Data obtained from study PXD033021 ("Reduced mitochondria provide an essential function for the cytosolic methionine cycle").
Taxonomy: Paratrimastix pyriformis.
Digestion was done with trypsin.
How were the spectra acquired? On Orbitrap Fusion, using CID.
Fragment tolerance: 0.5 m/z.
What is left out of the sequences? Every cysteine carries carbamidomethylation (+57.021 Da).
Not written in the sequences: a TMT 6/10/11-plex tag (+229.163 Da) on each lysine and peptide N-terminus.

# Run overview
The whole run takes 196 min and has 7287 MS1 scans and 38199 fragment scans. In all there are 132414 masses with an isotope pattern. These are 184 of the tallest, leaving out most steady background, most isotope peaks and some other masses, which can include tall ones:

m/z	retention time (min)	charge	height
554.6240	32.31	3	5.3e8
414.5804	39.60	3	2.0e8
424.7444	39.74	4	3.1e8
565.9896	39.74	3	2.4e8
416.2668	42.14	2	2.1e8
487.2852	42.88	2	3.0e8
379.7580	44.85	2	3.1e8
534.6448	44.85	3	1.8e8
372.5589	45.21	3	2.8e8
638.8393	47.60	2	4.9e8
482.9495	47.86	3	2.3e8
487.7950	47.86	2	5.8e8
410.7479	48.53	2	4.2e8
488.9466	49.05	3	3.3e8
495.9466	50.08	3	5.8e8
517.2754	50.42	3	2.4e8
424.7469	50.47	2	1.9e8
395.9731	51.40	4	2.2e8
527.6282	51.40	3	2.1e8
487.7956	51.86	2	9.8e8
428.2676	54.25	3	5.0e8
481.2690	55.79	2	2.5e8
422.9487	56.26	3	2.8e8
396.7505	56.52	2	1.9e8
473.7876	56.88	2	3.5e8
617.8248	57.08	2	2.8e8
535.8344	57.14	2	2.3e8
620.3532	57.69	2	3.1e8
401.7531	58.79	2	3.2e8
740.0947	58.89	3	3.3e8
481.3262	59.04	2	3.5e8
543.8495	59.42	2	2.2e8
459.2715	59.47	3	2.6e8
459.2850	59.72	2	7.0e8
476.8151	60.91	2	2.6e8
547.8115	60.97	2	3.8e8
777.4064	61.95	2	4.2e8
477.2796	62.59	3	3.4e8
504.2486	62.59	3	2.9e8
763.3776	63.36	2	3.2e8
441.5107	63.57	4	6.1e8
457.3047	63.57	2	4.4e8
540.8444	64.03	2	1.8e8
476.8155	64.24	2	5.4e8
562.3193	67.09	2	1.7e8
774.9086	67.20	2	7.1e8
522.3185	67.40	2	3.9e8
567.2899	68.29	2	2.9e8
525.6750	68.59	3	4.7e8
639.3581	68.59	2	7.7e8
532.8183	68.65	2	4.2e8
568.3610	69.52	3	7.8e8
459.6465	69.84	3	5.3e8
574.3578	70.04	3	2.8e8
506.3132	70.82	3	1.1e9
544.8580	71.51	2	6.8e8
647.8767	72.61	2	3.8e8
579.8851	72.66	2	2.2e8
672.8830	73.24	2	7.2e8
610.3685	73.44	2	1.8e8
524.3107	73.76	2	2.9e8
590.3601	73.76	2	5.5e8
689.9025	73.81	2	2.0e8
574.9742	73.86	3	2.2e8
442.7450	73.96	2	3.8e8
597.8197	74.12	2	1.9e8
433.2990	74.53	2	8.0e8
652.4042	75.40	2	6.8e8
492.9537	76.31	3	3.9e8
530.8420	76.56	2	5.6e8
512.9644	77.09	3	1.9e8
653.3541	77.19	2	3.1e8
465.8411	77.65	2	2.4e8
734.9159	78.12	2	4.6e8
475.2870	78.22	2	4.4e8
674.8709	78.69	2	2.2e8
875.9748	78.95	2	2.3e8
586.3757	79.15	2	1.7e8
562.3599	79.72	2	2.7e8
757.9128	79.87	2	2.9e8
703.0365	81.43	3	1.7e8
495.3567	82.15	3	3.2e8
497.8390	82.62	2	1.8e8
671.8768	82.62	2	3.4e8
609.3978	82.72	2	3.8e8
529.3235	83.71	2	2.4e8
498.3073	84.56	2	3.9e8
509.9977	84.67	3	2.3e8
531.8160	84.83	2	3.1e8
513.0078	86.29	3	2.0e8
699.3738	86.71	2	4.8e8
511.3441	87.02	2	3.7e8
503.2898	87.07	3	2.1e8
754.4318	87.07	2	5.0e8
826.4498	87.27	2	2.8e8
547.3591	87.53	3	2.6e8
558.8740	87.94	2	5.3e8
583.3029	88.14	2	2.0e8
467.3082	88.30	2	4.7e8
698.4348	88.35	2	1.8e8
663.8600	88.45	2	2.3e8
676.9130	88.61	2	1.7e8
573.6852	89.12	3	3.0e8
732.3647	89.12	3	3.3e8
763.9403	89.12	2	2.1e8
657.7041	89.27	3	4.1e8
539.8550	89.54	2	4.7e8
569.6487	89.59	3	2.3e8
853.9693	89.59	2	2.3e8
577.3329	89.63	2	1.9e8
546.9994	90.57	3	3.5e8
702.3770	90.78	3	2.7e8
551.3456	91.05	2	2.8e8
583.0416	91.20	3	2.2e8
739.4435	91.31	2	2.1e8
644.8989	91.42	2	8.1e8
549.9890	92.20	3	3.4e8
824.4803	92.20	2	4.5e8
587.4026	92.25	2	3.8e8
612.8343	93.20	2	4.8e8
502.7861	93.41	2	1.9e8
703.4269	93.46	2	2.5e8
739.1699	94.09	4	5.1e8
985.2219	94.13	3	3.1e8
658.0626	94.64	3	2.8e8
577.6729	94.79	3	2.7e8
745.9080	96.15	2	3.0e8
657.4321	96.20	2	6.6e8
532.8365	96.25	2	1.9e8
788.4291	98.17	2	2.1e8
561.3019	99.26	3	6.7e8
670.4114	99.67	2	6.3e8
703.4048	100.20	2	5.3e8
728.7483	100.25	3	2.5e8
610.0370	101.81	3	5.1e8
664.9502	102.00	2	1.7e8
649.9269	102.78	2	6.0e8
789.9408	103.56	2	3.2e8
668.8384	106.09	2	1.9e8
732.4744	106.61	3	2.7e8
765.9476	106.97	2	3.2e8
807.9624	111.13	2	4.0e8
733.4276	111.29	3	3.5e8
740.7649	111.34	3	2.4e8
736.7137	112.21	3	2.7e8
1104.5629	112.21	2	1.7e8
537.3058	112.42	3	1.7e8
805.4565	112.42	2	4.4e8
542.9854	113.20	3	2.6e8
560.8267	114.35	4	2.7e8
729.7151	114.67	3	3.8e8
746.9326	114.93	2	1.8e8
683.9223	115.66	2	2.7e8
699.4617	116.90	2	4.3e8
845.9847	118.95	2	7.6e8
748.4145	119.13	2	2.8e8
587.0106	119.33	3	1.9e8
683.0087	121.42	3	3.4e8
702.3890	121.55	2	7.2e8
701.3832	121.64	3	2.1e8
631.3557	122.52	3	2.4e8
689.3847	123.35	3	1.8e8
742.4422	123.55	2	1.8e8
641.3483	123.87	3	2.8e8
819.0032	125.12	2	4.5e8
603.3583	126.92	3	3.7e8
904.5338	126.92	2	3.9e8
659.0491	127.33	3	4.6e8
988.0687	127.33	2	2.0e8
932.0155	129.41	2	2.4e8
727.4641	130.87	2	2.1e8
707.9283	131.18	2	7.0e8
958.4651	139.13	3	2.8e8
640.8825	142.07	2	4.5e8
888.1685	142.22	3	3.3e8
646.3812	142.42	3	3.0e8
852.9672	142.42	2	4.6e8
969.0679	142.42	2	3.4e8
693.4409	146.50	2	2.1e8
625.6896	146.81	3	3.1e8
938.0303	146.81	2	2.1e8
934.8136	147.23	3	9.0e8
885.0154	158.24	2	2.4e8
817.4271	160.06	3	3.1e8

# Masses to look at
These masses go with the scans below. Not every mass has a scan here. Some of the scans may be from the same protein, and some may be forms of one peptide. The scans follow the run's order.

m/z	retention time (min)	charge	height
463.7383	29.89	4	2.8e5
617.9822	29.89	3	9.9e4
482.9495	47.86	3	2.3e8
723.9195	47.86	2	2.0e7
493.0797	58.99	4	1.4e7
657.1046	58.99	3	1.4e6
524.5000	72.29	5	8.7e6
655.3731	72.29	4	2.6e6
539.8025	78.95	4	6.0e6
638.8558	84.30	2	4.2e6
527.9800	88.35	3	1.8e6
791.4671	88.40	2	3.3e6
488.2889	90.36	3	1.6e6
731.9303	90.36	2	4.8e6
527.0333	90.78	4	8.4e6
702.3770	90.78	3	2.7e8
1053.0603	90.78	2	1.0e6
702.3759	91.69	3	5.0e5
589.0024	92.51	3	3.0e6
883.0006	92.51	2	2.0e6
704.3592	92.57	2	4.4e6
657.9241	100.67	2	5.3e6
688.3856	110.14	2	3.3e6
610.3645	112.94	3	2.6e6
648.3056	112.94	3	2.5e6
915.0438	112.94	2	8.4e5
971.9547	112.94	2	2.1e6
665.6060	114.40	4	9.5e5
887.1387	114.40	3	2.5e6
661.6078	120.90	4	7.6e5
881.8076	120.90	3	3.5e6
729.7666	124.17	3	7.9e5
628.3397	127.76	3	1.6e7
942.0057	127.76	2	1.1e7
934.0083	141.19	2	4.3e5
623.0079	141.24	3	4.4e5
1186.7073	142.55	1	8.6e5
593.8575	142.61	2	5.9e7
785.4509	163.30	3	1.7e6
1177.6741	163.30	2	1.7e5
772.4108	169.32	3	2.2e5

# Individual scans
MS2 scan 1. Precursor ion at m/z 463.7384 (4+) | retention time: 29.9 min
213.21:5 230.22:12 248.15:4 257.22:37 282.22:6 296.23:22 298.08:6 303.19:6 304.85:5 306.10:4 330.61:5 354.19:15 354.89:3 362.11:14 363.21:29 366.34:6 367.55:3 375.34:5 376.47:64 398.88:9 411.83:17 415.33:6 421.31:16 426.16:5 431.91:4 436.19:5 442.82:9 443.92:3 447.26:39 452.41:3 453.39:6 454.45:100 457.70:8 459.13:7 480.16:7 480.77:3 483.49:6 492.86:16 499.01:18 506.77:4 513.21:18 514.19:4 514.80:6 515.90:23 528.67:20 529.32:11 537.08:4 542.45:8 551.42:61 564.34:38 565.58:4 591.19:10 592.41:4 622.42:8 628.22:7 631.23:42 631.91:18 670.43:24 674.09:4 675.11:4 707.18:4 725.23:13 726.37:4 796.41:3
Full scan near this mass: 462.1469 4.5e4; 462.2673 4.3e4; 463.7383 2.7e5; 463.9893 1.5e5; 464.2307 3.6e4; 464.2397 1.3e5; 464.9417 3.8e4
Shortlist:
1. SHHCAAYAPDHK (0.99)
Assigned peaks: 551.42 (y8 2+) | 631.23 (y9 2+) | 447.26 (b6 2+ or b10 3+) | 564.34 (b8 2+) | 257.22 (y2 2+) | 363.21 (y4 2+) | 670.43 (b10 2+) | 515.90 (y7 2+) | 296.23 (b3 2+) | 528.67 (b7 2+) | 513.21 (y2) | 411.83 (b5 2+) | 421.31 (y9 3+) | 725.23 (y4) | 591.19 (b3) | 398.88 (y5 2+) | 622.42 (y9-H2O 2+) | 480.16 (y6 2+) | 628.22 (y3) | 436.19 (b2-H2O) | 426.16 (a2) | 726.37 (y4 13C) | 514.19 (y2 13C) | 796.41 (y5)

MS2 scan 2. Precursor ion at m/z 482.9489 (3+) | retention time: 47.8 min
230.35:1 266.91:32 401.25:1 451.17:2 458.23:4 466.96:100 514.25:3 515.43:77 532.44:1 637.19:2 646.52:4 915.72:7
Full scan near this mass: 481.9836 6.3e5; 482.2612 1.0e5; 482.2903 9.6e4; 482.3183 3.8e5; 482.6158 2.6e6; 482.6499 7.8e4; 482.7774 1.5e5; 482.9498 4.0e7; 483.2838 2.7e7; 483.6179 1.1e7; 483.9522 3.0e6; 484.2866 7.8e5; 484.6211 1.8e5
Shortlist:
1. GIDPSTDKR (0.90)
Assigned peaks: 466.96 (y6 2+) | 515.43 (b3) | 266.91 (y2 2+) | 532.44 (y2)

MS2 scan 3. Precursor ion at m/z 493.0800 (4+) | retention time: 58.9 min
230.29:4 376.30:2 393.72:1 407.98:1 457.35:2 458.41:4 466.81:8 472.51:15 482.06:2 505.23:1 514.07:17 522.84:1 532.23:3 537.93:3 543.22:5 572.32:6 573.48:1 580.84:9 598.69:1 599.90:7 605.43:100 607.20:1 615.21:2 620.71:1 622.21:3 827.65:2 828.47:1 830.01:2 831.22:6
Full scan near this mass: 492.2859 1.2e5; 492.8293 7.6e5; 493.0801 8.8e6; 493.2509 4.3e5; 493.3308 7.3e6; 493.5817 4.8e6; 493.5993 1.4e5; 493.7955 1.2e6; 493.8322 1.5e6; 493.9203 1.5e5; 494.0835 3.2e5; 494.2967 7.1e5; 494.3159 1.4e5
Shortlist:
1. LNKEPKPVK (0.99)
Assigned peaks: 514.07 (y5 2+) | 472.51 (b4 2+) | 466.81 (b6 3+) | 572.32 (y3) | 543.22 (y8 3+) | 458.41 (y2-NH3) | 532.23 (b8 3+) | 376.30 (y1) | 573.48 (y3 13C)

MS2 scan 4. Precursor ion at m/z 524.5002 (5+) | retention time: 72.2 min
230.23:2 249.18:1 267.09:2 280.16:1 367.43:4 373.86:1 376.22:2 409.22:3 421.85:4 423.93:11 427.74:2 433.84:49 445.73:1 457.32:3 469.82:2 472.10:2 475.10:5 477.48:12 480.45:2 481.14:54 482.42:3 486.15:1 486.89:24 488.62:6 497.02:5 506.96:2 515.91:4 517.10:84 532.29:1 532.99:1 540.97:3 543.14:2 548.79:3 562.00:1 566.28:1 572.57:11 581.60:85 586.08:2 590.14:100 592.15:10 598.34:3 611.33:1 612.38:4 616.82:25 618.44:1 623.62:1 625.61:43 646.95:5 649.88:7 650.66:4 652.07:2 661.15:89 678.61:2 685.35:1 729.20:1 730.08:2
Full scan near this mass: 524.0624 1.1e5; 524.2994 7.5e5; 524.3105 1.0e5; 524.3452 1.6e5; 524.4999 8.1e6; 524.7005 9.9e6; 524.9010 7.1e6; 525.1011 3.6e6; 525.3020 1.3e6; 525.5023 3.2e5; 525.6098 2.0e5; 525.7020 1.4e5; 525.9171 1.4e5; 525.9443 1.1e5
Shortlist:
1. RTVCVFADAAHEGEIKK (0.99)
Assigned peaks: 590.14 (b8 2+) | 661.15 (b10 2+) | 581.60 (y6 2+) | 517.10 (y5 2+) | 481.14 (y9 3+) | 625.61 (b9 2+) | 616.82 (b9-NH3 2+ or b9-H2O 2+) | 486.89 (b11 3+) | 592.15 (y12 3+) | 376.22 (y1)

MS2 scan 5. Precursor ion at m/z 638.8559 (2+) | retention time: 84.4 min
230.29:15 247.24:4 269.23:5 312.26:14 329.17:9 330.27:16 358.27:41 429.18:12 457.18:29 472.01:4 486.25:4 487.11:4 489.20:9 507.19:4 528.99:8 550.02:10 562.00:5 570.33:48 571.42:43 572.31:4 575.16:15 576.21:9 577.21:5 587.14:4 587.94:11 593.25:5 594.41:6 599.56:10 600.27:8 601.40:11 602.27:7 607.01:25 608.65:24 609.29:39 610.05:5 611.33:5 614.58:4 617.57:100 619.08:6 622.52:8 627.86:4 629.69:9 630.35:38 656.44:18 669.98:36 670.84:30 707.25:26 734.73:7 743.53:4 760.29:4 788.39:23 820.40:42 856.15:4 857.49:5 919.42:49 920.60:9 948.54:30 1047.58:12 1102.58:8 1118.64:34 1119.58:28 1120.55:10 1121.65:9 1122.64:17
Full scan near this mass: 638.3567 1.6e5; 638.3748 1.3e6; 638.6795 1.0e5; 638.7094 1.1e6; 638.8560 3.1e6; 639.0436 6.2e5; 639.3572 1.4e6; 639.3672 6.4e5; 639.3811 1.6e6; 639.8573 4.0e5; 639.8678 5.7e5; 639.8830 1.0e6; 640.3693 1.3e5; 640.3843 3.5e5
Shortlist:
1. QVLAFCPGR (0.99)
Assigned peaks: 919.42 (y8) | 570.33 (b3) | 820.40 (y7) | 358.27 (b1) | 948.54 (b6) | 457.18 (b2) | 707.25 (y6) | 788.39 (b5) | 330.27 (a1) | 429.18 (a2) | 329.17 (y3) | 489.20 (y4) | 629.69 (precursor-H2O 2+) | 920.60 (y8 13C) | 1102.58 (b8)

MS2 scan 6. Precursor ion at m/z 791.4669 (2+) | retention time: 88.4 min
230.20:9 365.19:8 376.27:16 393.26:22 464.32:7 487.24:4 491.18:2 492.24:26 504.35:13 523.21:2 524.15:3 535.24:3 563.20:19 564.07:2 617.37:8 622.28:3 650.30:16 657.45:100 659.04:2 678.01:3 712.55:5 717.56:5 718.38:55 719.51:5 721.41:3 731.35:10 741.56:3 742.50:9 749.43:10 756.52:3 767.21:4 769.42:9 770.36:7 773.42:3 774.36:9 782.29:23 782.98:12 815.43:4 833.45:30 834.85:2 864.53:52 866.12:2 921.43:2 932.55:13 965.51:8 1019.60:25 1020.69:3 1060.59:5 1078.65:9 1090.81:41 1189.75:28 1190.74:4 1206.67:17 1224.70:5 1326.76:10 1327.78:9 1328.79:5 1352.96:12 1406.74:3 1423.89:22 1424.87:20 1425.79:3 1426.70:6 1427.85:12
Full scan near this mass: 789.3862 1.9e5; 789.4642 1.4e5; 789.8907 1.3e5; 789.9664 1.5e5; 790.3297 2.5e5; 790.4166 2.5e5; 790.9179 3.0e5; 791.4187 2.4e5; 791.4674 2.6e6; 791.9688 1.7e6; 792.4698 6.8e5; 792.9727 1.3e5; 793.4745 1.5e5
Shortlist:
1. YVASVDTLQK (0.99)
Assigned peaks: 718.38 (y4) | 864.53 (b6) | 1090.81 (y8) | 833.45 (y5) | 1189.75 (y9) | 492.24 (b2) | 1019.60 (y7) | 782.29 (precursor-H2O 2+) | 393.26 (b1) | 563.20 (b3) | 1206.67 (b9) | 376.27 (y1) | 650.30 (b4) | 932.55 (y6) | 504.35 (y2) | 749.43 (b5) | 731.35 (b5-H2O) | 1078.65 (b8) | 965.51 (b7) | 617.37 (y3) | 365.19 (a1) | 464.32 (a2) | 719.51 (y4 13C) | 1060.59 (b8-H2O) | 815.43 (y5-H2O) | 487.24 (y2-NH3) | 1190.74 (y9 13C) | 1020.69 (y7 13C) | 721.41 (a5) | 622.28 (a4) | 535.24 (a3) | 564.07 (b3 13C)

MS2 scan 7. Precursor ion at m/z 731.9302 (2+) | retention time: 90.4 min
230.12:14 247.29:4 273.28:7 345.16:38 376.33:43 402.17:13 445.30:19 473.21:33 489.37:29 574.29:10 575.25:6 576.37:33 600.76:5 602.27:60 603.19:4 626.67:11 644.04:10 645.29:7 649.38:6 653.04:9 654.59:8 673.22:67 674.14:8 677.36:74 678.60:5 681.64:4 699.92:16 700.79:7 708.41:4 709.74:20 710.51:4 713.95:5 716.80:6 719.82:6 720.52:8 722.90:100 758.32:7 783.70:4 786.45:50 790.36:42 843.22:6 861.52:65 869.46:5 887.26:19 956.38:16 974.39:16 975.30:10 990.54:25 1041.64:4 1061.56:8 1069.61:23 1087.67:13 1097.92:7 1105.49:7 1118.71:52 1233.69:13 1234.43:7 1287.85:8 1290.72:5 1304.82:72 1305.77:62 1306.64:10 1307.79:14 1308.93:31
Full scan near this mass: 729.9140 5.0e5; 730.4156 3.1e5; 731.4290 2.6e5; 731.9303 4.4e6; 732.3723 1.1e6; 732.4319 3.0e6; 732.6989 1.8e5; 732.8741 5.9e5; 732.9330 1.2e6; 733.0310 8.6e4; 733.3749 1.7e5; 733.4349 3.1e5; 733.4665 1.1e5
Shortlist:
1. DGAEALTSLK (0.99)
Assigned peaks: 722.90 (precursor-H2O 2+) | 677.36 (y4) | 673.22 (b5) | 861.52 (y6) | 602.27 (b4) | 1118.71 (y9) | 786.45 (b6) | 376.33 (y1) | 790.36 (y5) | 345.16 (b1) | 576.37 (y3) | 473.21 (b3) | 489.37 (y2) | 990.54 (y7) | 1069.61 (b9-H2O) | 445.30 (a3) | 956.38 (b8-H2O) | 974.39 (b8) | 402.17 (b2) | 1087.67 (b9) | 975.30 (b8 13C) | 574.29 (a4) | 1061.56 (y8) | 674.14 (b5 13C) | 758.32 (a6) | 869.46 (b7-H2O) | 603.19 (b4 13C)

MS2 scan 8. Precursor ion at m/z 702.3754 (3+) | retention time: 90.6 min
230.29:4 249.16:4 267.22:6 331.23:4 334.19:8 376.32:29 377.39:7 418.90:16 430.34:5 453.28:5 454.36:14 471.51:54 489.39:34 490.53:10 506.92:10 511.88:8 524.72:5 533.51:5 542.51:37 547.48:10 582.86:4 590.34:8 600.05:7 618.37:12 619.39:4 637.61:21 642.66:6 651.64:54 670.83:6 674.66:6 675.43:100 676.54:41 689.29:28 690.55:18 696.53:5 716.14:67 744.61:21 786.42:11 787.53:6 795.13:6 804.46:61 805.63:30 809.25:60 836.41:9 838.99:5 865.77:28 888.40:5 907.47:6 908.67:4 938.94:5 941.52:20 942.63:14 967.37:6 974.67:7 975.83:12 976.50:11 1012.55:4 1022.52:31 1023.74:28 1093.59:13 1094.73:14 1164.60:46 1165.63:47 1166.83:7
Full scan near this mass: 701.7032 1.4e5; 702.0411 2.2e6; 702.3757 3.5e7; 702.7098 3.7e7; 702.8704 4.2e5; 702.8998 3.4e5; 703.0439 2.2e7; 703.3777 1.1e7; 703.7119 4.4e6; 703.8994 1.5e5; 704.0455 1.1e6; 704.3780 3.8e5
Shortlist:
1. TVCVFADAAHEGEIK (0.99)
Assigned peaks: 675.43 (y4) | 716.14 (b11 2+) | 804.46 (y5) | 809.25 (b13 2+) | 651.64 (b10 2+) | 471.51 (y6 2+) | 1164.60 (b9) | 676.54 (y4 13C) | 542.51 (y8 2+) | 489.39 (y2) | 1022.52 (b7) | 805.63 (y5 13C) | 376.32 (y1) | 689.29 (b4) | 865.77 (b14 2+) | 744.61 (b12 2+) | 941.52 (y6) | 418.90 (b5 2+) | 942.63 (y6 13C) | 454.36 (b6 2+) | 1093.59 (b8) | 618.37 (y3) | 786.42 (y5-H2O) | 547.48 (b8 2+) | 490.53 (y2 13C) | 506.92 (y7 2+) | 836.41 (b5) | 511.88 (b7 2+) | 590.34 (b3) | 600.05 (y9 2+) | 377.39 (y1 13C) | 907.47 (b6) | 430.34 (b2) | 1012.55 (y7) | 619.39 (y3 13C) | 582.86 (b9 2+) | 331.23 (b1)

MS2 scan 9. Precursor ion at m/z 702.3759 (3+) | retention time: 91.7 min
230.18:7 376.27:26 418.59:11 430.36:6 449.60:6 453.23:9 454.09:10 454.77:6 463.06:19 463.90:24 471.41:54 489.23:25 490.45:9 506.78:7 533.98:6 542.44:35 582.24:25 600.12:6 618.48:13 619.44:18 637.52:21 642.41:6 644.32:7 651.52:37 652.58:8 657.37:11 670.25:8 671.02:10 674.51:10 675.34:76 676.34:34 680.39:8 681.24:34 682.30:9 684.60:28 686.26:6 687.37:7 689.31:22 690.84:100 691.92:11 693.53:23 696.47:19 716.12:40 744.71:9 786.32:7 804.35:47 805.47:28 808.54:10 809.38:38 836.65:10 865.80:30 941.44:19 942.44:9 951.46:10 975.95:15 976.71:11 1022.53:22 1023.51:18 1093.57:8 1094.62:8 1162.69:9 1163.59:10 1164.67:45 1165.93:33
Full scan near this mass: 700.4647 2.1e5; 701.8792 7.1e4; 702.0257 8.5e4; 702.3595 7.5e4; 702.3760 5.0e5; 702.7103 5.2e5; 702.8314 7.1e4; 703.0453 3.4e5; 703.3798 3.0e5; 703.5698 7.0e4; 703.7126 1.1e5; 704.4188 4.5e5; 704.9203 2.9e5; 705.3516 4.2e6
Same precursor as scan 8. The peaks in common include that scan's y1, y2, y3, y4, y5, y6, y7 2+ and y8 2+.
Shortlist:
1. TVCVFADAAHEGEIK (0.99)
Assigned peaks: 675.34 (y4) | 471.41 (y6 2+ or y2-H2O) | 804.35 (y5) | 1164.67 (b9) | 716.12 (b11 2+) | 809.38 (b13 2+) | 651.52 (b10 2+) | 542.44 (y8 2+) | 676.34 (y4 13C) | 865.80 (b14 2+) | 805.47 (y5 13C) | 376.27 (y1) | 489.23 (y2) | 689.31 (b4) | 1022.53 (b7) | 941.44 (y6) | 696.47 (precursor-H2O 3+) | 618.48 (y3) | 657.37 (y4-H2O) | 942.44 (y6 13C) | 744.71 (b12 2+) | 1093.57 (b8) | 506.78 (y7 2+) | 786.32 (y5-H2O) | 430.36 (b2) | 642.41 (b10-H2O 2+)

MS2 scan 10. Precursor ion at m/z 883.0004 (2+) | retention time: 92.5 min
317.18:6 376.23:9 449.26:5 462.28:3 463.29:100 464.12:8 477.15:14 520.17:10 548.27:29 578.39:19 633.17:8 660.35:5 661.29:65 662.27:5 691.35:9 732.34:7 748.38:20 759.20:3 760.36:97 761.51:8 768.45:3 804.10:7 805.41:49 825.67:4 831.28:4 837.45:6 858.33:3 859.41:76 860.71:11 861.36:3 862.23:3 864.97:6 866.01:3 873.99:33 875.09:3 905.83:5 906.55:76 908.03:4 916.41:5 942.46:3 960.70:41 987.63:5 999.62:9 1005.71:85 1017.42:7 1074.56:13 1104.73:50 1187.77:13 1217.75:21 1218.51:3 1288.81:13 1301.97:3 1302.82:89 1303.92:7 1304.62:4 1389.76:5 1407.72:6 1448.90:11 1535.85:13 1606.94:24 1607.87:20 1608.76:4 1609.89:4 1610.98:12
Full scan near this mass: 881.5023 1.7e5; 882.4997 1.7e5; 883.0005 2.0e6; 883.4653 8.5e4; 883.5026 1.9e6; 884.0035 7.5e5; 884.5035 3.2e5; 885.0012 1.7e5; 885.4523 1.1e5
Shortlist:
1. SCALVVTGGIDSK (0.99)
Assigned peaks: 463.29 (y2) | 760.36 (b5) | 1302.82 (b11) | 1005.71 (y8) | 906.55 (y7) | 859.41 (b6) | 661.29 (b4) | 1104.73 (y9) | 805.41 (y6) | 960.70 (b7) | 873.99 (precursor-H2O 2+) | 548.27 (b3) | 1217.75 (y10) | 748.38 (y5) | 578.39 (y3) | 477.15 (b2) | 1187.77 (b10) | 1288.81 (y11) | 1074.56 (b9) | 1448.90 (y12) | 520.17 (a3) | 376.23 (y1) | 691.35 (y4) | 999.62 (b8-H2O) | 761.51 (b5 13C) | 464.12 (y2 13C) | 732.34 (a5) | 1017.42 (b8) | 1303.92 (b11 13C) | 317.18 (b1) | 662.27 (b4 13C) | 1389.76 (b12) | 987.63 (y8-H2O) | 449.26 (a2) | 942.46 (b7-H2O)

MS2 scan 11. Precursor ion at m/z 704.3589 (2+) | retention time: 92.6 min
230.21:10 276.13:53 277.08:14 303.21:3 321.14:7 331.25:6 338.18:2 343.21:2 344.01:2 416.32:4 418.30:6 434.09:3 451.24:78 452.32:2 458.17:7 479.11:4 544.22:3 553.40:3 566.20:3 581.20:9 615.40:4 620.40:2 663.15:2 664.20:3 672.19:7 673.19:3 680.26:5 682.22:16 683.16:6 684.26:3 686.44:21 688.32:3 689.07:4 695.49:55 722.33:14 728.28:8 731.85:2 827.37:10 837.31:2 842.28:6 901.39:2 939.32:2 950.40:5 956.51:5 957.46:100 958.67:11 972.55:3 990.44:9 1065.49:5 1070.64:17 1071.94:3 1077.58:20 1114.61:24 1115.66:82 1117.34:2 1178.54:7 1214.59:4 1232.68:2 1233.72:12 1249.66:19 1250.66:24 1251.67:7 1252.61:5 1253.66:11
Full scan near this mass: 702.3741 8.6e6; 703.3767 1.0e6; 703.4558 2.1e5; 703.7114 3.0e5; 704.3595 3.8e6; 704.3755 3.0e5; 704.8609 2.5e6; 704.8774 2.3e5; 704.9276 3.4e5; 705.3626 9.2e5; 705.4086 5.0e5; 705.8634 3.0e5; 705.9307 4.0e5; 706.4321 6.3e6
Shortlist:
1. TSYFNDLYR (0.99)
Assigned peaks: 957.46 (b6) | 451.24 (y3) | 695.49 (precursor-H2O 2+) | 1077.58 (y8) | 1070.64 (b7) | 1233.72 (b8) | 827.37 (y6) | 581.20 (b3) | 990.44 (y7) | 728.28 (b4) | 321.14 (y2-NH3) | 331.25 (b1) | 842.28 (b5) | 418.30 (b2) | 680.26 (y5) | 553.40 (a3) | 972.55 (y7-H2O) | 303.21 (a1) | 566.20 (y4) | 452.32 (y3 13C) | 939.32 (b6-H2O) | 338.18 (y2)

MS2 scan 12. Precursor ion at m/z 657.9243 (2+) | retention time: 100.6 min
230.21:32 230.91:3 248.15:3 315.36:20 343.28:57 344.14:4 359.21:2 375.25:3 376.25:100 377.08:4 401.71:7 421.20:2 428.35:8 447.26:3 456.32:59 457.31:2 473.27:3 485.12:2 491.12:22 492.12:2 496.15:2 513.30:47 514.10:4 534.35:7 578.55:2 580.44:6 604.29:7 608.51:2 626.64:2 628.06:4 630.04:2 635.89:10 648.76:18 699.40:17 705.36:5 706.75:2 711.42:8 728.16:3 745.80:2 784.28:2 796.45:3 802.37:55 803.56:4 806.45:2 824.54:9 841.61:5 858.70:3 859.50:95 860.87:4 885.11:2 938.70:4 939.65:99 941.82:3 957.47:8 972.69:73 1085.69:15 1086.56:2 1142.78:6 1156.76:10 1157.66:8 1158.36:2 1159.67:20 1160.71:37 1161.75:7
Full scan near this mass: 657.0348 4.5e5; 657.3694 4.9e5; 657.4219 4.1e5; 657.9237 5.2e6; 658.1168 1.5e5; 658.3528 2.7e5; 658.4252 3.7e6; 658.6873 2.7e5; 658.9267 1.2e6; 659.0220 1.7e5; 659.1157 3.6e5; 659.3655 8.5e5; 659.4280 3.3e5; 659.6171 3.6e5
Shortlist:
1. LLGPTLN[+0.9840]K (0.99)
Assigned peaks: 376.25 (y1) | 939.65 (b7) | 859.50 (y6) | 972.69 (y7) | 456.32 (b2) | 343.28 (b1) | 802.37 (y5) | 513.30 (b3) | 491.12 (y2) | 315.36 (a1) | 648.76 (precursor-H2O 2+) | 824.54 (b6) | 428.35 (a2) | 711.42 (b5) | 401.71 (y5 2+) | 604.29 (y3) | 705.36 (y4) | 803.56 (y5 13C) | 377.08 (y1 13C) | 514.10 (b3 13C) | 473.27 (y2-H2O) | 806.45 (b6-H2O) | 457.31 (b2 13C) | 492.12 (y2 13C) | 359.21 (y1-NH3)

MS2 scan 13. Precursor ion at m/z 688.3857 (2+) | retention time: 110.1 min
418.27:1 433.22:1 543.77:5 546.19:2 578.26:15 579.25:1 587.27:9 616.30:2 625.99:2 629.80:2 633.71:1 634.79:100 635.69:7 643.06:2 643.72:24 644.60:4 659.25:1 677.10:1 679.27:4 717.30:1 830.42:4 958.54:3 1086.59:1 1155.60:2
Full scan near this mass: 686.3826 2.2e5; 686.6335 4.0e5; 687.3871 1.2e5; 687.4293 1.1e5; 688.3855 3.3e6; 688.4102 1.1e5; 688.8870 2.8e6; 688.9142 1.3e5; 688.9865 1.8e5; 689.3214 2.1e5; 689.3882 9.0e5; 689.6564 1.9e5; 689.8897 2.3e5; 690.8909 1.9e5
Shortlist:
1. IDSATLQQSIA (0.90)
Assigned peaks: 679.27 (precursor-H2O 2+) | 830.42 (b6) | 958.54 (b7) | 1155.60 (b9-H2O) | 616.30 (b4) | 717.30 (b5) | 1086.59 (b8) | 418.27 (y4)

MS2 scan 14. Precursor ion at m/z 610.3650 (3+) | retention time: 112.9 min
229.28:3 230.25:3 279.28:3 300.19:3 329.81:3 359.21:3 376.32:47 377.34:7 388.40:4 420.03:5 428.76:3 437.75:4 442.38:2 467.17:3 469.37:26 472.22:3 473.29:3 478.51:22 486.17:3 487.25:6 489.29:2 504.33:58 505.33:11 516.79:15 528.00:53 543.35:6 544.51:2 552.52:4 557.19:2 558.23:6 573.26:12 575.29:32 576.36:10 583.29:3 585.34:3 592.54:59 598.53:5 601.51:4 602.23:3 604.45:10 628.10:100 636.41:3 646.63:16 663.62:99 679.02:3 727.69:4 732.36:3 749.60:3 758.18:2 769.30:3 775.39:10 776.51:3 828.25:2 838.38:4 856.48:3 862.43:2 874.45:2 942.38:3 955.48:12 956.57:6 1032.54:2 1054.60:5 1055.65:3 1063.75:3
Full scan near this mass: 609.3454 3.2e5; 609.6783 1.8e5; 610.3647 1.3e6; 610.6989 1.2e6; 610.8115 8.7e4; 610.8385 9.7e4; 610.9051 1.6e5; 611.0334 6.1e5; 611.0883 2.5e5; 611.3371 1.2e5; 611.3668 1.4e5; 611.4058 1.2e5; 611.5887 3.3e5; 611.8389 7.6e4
Shortlist:
1. LVTPESVVEAAQK (0.99)
Assigned peaks: 628.10 (b10 2+) | 663.62 (b11 2+) | 592.54 (b9 2+) | 504.33 (y2) | 528.00 (b8 2+) | 376.32 (y1) | 575.29 (y3) | 469.37 (b7-H2O 2+) | 478.51 (b7 2+ or y7-H2O 2+) | 646.63 (y4) | 955.48 (b7) | 505.33 (y2 13C) | 775.39 (y5) | 604.45 (precursor-H2O 3+) | 576.36 (y3 13C) | 377.34 (y1 13C) | 543.35 (b3) | 956.57 (b7 13C) | 1054.60 (b8) | 437.75 (y6 2+) | 776.51 (y5 13C) | 856.48 (b6) | 1055.65 (b8 13C) | 769.30 (b5) | 442.38 (b2) | 874.45 (y6) | 544.51 (b3 13C)

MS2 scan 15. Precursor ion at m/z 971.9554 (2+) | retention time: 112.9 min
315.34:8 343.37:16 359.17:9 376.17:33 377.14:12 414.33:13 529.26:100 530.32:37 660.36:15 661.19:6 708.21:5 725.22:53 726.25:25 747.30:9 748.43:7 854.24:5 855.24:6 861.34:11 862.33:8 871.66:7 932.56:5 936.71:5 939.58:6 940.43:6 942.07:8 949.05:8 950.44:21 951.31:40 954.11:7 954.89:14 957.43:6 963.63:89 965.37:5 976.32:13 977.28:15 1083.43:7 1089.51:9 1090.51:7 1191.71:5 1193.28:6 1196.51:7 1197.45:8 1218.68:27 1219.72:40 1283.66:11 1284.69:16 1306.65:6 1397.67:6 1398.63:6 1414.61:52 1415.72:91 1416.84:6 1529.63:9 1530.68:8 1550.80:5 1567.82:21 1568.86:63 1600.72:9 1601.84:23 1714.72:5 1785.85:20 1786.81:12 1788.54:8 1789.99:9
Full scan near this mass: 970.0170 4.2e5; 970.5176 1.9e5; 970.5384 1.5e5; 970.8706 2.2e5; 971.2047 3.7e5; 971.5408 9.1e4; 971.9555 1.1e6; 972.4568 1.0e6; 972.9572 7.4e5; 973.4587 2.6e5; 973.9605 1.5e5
Shortlist:
1. LADMSNDLESFDNSR (0.99)
Assigned peaks: 529.26 (b3) | 725.22 (y6) | 1414.61 (y12) | 530.32 (b3 13C) | 376.17 (y3) | 1218.68 (b9) | 726.25 (y6 13C) | 950.44 (y8-NH3) | 1567.82 (b12) | 343.37 (b1) | 660.36 (b4) | 976.32 (b7) | 414.33 (b2) | 377.14 (y3 13C) | 861.34 (b6) | 1283.66 (y11) | 747.30 (b5) | 1089.51 (b8) | 1600.72 (y14) | 359.17 (y3-NH3) | 1529.63 (y13) | 315.34 (a1) | 1530.68 (y13 13C) | 1090.51 (b8 13C) | 1196.51 (y10) | 1397.67 (y12-NH3) | 1398.63 (y12-NH3 13C) | 661.19 (b4 13C) | 854.24 (y7) | 1550.80 (b12-NH3)

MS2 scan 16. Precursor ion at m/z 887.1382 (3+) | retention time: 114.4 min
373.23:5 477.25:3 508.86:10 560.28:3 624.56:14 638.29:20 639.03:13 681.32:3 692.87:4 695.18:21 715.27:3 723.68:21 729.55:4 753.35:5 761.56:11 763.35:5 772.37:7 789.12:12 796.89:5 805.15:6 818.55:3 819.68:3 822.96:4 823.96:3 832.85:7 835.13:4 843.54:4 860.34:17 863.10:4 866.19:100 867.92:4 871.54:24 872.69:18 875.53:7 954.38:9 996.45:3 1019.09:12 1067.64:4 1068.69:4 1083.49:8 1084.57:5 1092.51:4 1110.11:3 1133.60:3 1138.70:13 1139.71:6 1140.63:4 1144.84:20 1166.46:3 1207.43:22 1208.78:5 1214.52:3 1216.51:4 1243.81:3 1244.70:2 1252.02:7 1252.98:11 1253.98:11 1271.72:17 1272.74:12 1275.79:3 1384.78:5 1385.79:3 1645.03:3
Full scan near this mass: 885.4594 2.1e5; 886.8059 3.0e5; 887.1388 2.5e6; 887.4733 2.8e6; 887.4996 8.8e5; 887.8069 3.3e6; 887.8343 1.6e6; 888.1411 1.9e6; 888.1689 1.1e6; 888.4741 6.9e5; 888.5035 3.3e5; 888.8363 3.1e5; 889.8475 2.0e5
Shortlist:
1. VLCLGVPVAHLGMSNEEM[+15.9949]TK (0.99)
Assigned peaks: 871.54 (b6) | 723.68 (b12 2+) | 695.18 (b11 2+) | 638.29 (b10 2+) | 1271.72 (y9) | 624.56 (y3) | 1138.70 (b9) | 789.12 (b13 2+) | 1272.74 (y9 13C) | 761.56 (y11 2+) | 954.38 (b16 2+) | 1083.49 (y7) | 772.37 (b5) | 1139.71 (b9 13C) | 1084.57 (y7 13C) | 796.89 (y12 2+) | 1384.78 (y10) | 753.35 (y4) | 1067.64 (b8) | 692.87 (y10 2+) | 843.54 (a6) | 1385.79 (y10 13C) | 1214.52 (y8) | 996.45 (y6) | 477.25 (y2) | 1275.79 (b10) | 1133.60 (b19-H2O 2+)

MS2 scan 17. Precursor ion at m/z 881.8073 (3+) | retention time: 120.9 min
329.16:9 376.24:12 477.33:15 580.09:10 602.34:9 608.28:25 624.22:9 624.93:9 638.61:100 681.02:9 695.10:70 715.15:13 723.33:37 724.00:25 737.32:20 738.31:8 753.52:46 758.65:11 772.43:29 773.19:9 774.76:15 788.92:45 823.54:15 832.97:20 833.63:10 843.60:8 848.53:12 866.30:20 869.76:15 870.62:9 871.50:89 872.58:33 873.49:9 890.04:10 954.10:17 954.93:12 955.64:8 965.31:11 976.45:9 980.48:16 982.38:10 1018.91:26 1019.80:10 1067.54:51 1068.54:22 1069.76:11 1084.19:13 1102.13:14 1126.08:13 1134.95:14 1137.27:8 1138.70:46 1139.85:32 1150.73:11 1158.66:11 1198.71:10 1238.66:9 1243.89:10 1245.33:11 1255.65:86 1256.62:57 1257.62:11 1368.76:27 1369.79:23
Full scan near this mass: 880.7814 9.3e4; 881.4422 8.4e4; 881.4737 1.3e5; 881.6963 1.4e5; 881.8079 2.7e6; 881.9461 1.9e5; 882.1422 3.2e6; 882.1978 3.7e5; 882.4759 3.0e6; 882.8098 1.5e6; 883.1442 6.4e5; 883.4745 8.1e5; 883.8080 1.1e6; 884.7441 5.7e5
Relative to scan 16, this peptide measures about 15.99 Da lighter. Recurring here: that scan's b5, b6, b9, b10 2+, b11 2+, b12 2+, b16 2+ and y2. Shifted by that mass: scan 16's y3 to 608.28, y4 to 737.32, y6 to 980.48, y7 to 1067.54, y8 to 1198.71.
Shortlist:
1. VLCLGVPVAHLGMSNEEMTK (0.99)
Assigned peaks: 638.61 (b10 2+) | 871.50 (b6) | 1255.65 (y9) | 695.10 (b11 2+) | 1256.62 (y9 13C) | 1067.54 (y7) | 753.52 (y11 2+) | 1138.70 (b9) | 788.92 (y12 2+ or b13 2+) | 723.33 (b12 2+) | 872.58 (b6 13C) | 1139.85 (b9 13C) | 772.43 (b5) | 1368.76 (y10) | 1018.91 (b17 2+) | 608.28 (y3) | 1369.79 (y10 13C) | 1068.54 (y7 13C) | 737.32 (y4) | 866.30 (y5) | 954.10 (b16 2+) | 980.48 (y6) | 477.33 (y2) | 823.54 (b14-H2O 2+) | 1134.95 (b19 2+) | 1084.19 (b18 2+) | 376.24 (y1) | 965.31 (y16 2+) | 1198.71 (y8) | 329.16 (b1) | 602.34 (b3) | 624.93 (y15 3+) | 738.31 (y4 13C)

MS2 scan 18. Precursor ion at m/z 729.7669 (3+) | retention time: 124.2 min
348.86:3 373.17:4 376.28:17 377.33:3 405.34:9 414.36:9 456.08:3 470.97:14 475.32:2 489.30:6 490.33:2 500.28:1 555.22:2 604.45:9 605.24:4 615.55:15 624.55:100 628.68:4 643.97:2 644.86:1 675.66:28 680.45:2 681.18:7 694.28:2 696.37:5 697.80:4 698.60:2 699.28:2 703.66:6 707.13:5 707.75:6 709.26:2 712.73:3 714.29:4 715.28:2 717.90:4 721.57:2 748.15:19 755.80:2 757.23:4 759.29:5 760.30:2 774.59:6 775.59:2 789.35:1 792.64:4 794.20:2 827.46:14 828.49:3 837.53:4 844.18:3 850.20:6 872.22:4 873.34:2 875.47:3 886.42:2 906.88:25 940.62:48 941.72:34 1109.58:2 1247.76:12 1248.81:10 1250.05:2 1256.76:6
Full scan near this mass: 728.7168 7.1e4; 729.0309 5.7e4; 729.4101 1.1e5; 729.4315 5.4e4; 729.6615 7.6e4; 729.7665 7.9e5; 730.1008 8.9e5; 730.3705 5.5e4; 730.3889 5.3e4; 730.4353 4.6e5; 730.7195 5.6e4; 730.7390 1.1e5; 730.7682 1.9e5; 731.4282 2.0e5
Shortlist:
1. LAAAGTIIPM[+15.9949]QTVADLK (0.99)
Assigned peaks: 624.55 (y9 2+) | 940.62 (b8) | 941.72 (b8 13C) | 675.66 (y4) | 906.88 (b16 2+) | 748.15 (b13-H2O 2+) | 376.28 (y1) | 615.55 (y9-H2O 2+) | 827.46 (b7) | 470.97 (b8 2+) | 1247.76 (y9) | 1248.81 (y9 13C) | 604.45 (y3) | 414.36 (b2) | 681.18 (y10 2+) | 774.59 (y5) | 850.20 (b15 2+) | 489.30 (y2) | 792.64 (b14 2+) | 757.23 (b13 2+) | 377.33 (y1 13C) | 828.49 (b7 13C) | 875.47 (y6) | 490.33 (y2 13C) | 775.59 (y5 13C)

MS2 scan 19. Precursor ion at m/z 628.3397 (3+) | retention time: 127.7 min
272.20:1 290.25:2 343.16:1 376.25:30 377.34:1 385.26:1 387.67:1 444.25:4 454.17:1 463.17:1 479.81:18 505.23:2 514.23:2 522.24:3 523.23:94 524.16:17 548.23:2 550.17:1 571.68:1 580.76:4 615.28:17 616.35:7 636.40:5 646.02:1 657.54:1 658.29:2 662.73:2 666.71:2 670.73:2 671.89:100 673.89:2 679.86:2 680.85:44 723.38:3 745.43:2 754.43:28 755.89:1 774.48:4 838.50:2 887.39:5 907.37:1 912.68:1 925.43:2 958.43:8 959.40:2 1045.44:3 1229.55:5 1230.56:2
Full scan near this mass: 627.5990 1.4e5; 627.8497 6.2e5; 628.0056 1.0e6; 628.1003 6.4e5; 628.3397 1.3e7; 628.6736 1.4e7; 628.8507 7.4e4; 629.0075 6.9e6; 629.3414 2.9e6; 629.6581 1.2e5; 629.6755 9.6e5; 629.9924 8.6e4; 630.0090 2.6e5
Shortlist:
1. YSM[+15.9949]FLASDSLFK (0.99)
Assigned peaks: 671.89 (b10-H2O 2+) | 523.23 (y2 or b7 2+) | 680.85 (b10 2+) | 376.25 (y1) | 754.43 (b11 2+) | 479.81 (b6 2+) | 615.28 (b9-H2O 2+) | 958.43 (b6) | 636.40 (y3) | 887.39 (b5) | 1229.55 (b9-H2O) | 444.25 (b5 2+) | 774.48 (b4) | 580.76 (b8 2+) | 723.38 (y4) | 1045.44 (b7) | 745.43 (b11-H2O 2+) | 959.40 (b6 13C) | 925.43 (y6) | 1230.56 (b9-H2O 13C) | 377.34 (y1 13C)

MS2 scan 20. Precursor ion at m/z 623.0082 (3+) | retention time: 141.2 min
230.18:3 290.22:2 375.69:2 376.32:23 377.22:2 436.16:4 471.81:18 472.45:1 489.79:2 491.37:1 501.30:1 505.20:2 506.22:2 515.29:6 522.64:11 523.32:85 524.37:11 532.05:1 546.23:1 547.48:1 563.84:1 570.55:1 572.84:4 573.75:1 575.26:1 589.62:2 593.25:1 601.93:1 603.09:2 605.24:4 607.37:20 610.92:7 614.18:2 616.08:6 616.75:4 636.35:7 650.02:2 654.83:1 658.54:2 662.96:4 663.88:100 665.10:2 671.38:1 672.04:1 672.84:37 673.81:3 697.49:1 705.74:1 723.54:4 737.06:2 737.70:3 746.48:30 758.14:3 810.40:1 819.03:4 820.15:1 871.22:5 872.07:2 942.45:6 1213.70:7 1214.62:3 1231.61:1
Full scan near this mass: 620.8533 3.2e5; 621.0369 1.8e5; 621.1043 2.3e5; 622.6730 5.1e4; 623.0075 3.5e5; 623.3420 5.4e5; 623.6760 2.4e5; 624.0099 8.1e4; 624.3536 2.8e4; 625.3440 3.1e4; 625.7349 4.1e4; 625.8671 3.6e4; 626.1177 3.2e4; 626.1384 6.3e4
Relative to scan 19, the neutral mass is about 15.99 Da lighter. Shared peaks include scan 19's y1, y3 and y4. Moved by the same mass, divided by the ion's charge: that scan's b5 to 871.22, b6 to 942.45, b6 2+ to 471.81, b8 2+ to 572.84, b10 2+ to 672.84.
Shortlist:
1. YSMFLASDSLFK (0.99)
Assigned peaks: 663.88 (b10-H2O 2+) | 523.32 (y2) | 672.84 (b10 2+) | 746.48 (b11 2+) | 376.32 (y1) | 607.37 (b9-H2O 2+) | 471.81 (b6 2+) | 524.37 (y2 13C) | 636.35 (y3) | 515.29 (b7 2+) | 942.45 (b6) | 871.22 (b5) | 723.54 (y4) | 572.84 (b8 2+) | 377.22 (y1 13C) | 872.07 (b5 13C)

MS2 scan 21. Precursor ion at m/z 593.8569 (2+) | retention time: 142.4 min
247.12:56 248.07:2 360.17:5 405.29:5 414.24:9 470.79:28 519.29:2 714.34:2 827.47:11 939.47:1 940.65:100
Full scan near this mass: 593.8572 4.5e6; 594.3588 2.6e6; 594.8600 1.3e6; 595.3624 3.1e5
Against scan 18, this peptide measures about 1000.58 Da lighter. The peaks in common include that scan's b2, b7 and b8. Moved by the same mass: scan 18's y9 to 247.12 (y2 here).
Shortlist:
1. LAAAGTIIPM (0.90)
Assigned peaks: 940.65 (b8) | 247.12 (y2) | 827.47 (b7) | 414.24 (b2) | 360.17 (y3) | 714.34 (b6)

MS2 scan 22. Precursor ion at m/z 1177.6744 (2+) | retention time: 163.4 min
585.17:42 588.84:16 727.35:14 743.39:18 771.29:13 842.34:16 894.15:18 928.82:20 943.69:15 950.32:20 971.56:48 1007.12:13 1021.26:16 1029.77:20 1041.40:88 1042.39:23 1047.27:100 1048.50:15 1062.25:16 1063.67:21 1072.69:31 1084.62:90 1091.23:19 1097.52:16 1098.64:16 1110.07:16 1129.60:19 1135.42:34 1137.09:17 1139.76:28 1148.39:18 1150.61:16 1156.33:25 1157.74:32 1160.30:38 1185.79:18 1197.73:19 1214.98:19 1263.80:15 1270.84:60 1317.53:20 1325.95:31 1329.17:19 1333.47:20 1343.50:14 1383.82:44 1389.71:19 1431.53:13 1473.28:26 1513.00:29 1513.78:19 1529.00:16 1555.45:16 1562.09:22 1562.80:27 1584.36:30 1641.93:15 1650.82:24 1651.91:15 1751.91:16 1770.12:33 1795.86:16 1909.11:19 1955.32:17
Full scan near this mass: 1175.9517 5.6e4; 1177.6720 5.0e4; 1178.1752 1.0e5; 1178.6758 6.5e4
Shortlist:
1. GLGQWAEILQTQQLITGLR (0.99)
Assigned peaks: 1084.62 (b8) | 1270.84 (y11) | 971.56 (b7) | 1383.82 (y12) | 585.17 (b4) | 1770.12 (y15) | 1157.74 (y10) | 1325.95 (b10) | 1513.00 (y13) | 1139.76 (y10-H2O) | 928.82 (y8) | 1029.77 (y9) | 1909.11 (b15) | 1197.73 (b9) | 743.39 (a5) | 1955.32 (y17) | 842.34 (b6) | 943.69 (a7) | 771.29 (b5)

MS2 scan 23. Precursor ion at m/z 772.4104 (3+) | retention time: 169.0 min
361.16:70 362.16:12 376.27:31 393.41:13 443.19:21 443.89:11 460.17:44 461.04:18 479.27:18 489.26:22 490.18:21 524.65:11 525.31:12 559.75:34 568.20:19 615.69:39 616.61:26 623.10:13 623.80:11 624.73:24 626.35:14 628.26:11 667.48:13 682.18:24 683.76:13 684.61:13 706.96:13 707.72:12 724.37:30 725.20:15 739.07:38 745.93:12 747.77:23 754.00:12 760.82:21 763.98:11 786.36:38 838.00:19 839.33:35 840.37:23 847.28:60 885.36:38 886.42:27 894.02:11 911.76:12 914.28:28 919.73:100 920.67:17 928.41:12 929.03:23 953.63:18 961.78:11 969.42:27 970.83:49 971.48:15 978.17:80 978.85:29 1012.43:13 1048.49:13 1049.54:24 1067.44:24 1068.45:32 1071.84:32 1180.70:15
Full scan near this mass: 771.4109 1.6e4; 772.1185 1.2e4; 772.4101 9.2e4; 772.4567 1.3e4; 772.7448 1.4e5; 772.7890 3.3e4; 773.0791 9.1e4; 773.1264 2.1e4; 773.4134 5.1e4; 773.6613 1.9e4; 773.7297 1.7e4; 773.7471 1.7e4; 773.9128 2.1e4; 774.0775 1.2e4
Shortlist:
1. GADSLLVYSLDLDTYVWR (0.99)
Assigned peaks: 978.17 (b16 2+) | 361.16 (y2) | 847.28 (b14 2+) | 460.17 (y3) | 615.69 (b10-H2O 2+) | 739.07 (b12 2+) | 786.36 (b6) | 885.36 (b7) | 839.33 (y6) | 724.37 (y5) | 886.42 (b7 13C) | 624.73 (b10 2+) | 1067.44 (y8) | 840.37 (y6 13C) | 443.19 (y3-NH3 or b7 2+) | 838.00 (b14-H2O 2+) | 568.20 (b9 2+) | 461.04 (y3 13C) | 725.20 (y5 13C) | 1048.49 (b8) | 362.16 (y2 13C) | 928.41 (b15 2+)

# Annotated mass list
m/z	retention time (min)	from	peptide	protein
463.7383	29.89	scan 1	SHHCAAYAPDHK	Uncharacterized protein (A0ABQ8UHE5)
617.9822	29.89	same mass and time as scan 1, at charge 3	SHHCAAYAPDHK	Uncharacterized protein (A0ABQ8UHE5)
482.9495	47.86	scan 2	GIDPSTDKR	60S ribosomal protein L10a (A0ABQ8UKK6)
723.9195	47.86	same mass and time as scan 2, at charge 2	GIDPSTDKR	60S ribosomal protein L10a (A0ABQ8UKK6)
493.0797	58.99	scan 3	LNKEPKPVK	60S ribosomal protein L10a (A0ABQ8UKK6)
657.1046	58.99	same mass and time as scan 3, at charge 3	LNKEPKPVK	60S ribosomal protein L10a (A0ABQ8UKK6)
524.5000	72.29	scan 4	RTVCVFADAAHEGEIKK	60S ribosomal protein L10a (A0ABQ8UKK6)
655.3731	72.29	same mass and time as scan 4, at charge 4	RTVCVFADAAHEGEIKK	60S ribosomal protein L10a (A0ABQ8UKK6)
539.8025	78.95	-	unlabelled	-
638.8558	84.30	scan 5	QVLAFCPGR	Uncharacterized protein (A0ABQ8UHE5)
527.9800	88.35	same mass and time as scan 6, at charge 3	YVASVDTLQK	Uncharacterized protein (A0ABQ8UHE5)
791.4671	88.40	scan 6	YVASVDTLQK	Uncharacterized protein (A0ABQ8UHE5)
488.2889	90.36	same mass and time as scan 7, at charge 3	DGAEALTSLK	Uncharacterized protein (A0ABQ8UHE5)
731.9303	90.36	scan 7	DGAEALTSLK	Uncharacterized protein (A0ABQ8UHE5)
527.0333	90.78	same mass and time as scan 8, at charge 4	TVCVFADAAHEGEIK	60S ribosomal protein L10a (A0ABQ8UKK6)
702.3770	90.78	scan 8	TVCVFADAAHEGEIK	60S ribosomal protein L10a (A0ABQ8UKK6)
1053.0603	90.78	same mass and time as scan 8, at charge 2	TVCVFADAAHEGEIK	60S ribosomal protein L10a (A0ABQ8UKK6)
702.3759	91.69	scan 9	TVCVFADAAHEGEIK	60S ribosomal protein L10a (A0ABQ8UKK6)
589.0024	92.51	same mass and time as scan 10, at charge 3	SCALVVTGGIDSK	Uncharacterized protein (A0ABQ8UHE5)
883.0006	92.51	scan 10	SCALVVTGGIDSK	Uncharacterized protein (A0ABQ8UHE5)
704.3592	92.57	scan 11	TSYFNDLYR	Uncharacterized protein (A0ABQ8UHE5)
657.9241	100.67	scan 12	LLGPTLN[+0.9840]K	60S ribosomal protein L10a (A0ABQ8UKK6)
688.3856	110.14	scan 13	IDSATLQQSIA	60S ribosomal protein L10a (A0ABQ8UKK6)
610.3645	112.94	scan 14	LVTPESVVEAAQK	Uncharacterized protein (A0ABQ8UHE5)
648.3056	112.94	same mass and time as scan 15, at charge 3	LADMSNDLESFDNSR	Uncharacterized protein (A0ABQ8UHE5)
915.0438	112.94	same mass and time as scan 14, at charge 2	LVTPESVVEAAQK	Uncharacterized protein (A0ABQ8UHE5)
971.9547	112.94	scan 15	LADMSNDLESFDNSR	Uncharacterized protein (A0ABQ8UHE5)
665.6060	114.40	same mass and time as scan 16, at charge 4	VLCLGVPVAHLGMSNEEM[+15.9949]TK	60S ribosomal protein L10a (A0ABQ8UKK6)
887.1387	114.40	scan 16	VLCLGVPVAHLGMSNEEM[+15.9949]TK	60S ribosomal protein L10a (A0ABQ8UKK6)
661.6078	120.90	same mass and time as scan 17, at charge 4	VLCLGVPVAHLGMSNEEMTK	60S ribosomal protein L10a (A0ABQ8UKK6)
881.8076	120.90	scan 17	VLCLGVPVAHLGMSNEEMTK	60S ribosomal protein L10a (A0ABQ8UKK6)
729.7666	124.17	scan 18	LAAAGTIIPM[+15.9949]QTVADLK	60S ribosomal protein L10a (A0ABQ8UKK6)
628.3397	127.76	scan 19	YSM[+15.9949]FLASDSLFK	60S ribosomal protein L10a (A0ABQ8UKK6)
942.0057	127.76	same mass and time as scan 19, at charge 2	YSM[+15.9949]FLASDSLFK	60S ribosomal protein L10a (A0ABQ8UKK6)
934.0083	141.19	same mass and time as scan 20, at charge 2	YSMFLASDSLFK	60S ribosomal protein L10a (A0ABQ8UKK6)
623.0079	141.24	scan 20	YSMFLASDSLFK	60S ribosomal protein L10a (A0ABQ8UKK6)
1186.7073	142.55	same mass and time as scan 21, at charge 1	LAAAGTIIPM	60S ribosomal protein L10a (A0ABQ8UKK6)
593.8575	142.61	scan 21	LAAAGTIIPM	60S ribosomal protein L10a (A0ABQ8UKK6)
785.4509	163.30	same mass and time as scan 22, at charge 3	GLGQWAEILQTQQLITGLR	Uncharacterized protein (A0ABQ8UHE5)
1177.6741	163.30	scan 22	GLGQWAEILQTQQLITGLR	Uncharacterized protein (A0ABQ8UHE5)
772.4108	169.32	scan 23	GADSLLVYSLDLDTYVWR	Uncharacterized protein (A0ABQ8UHE5)

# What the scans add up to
- Scans 1, 5, 6, 7, 10, 11, 14, 15, 22 and 23: 10 peptides of Uncharacterized protein (PAPYR_7772, A0ABQ8UHE5). These scans cover residues 382-408, 539-551, 638-649, 663-671, 951-963, 965-979, 1158-1167, 1227-1245 and 1324-1333 of its 1526 residues.
- Scans 2, 3, 4, 8, 9, 12, 13, 16, 17, 18, 19, 20 and 21: 10 peptides of 60S ribosomal protein L10a (PAPYR_5675, A0ABQ8UKK6). These scans cover residues 4-14, 39-47, 62-95, 97-105, 111-122, 127-134 and 166-185 of its 221 residues.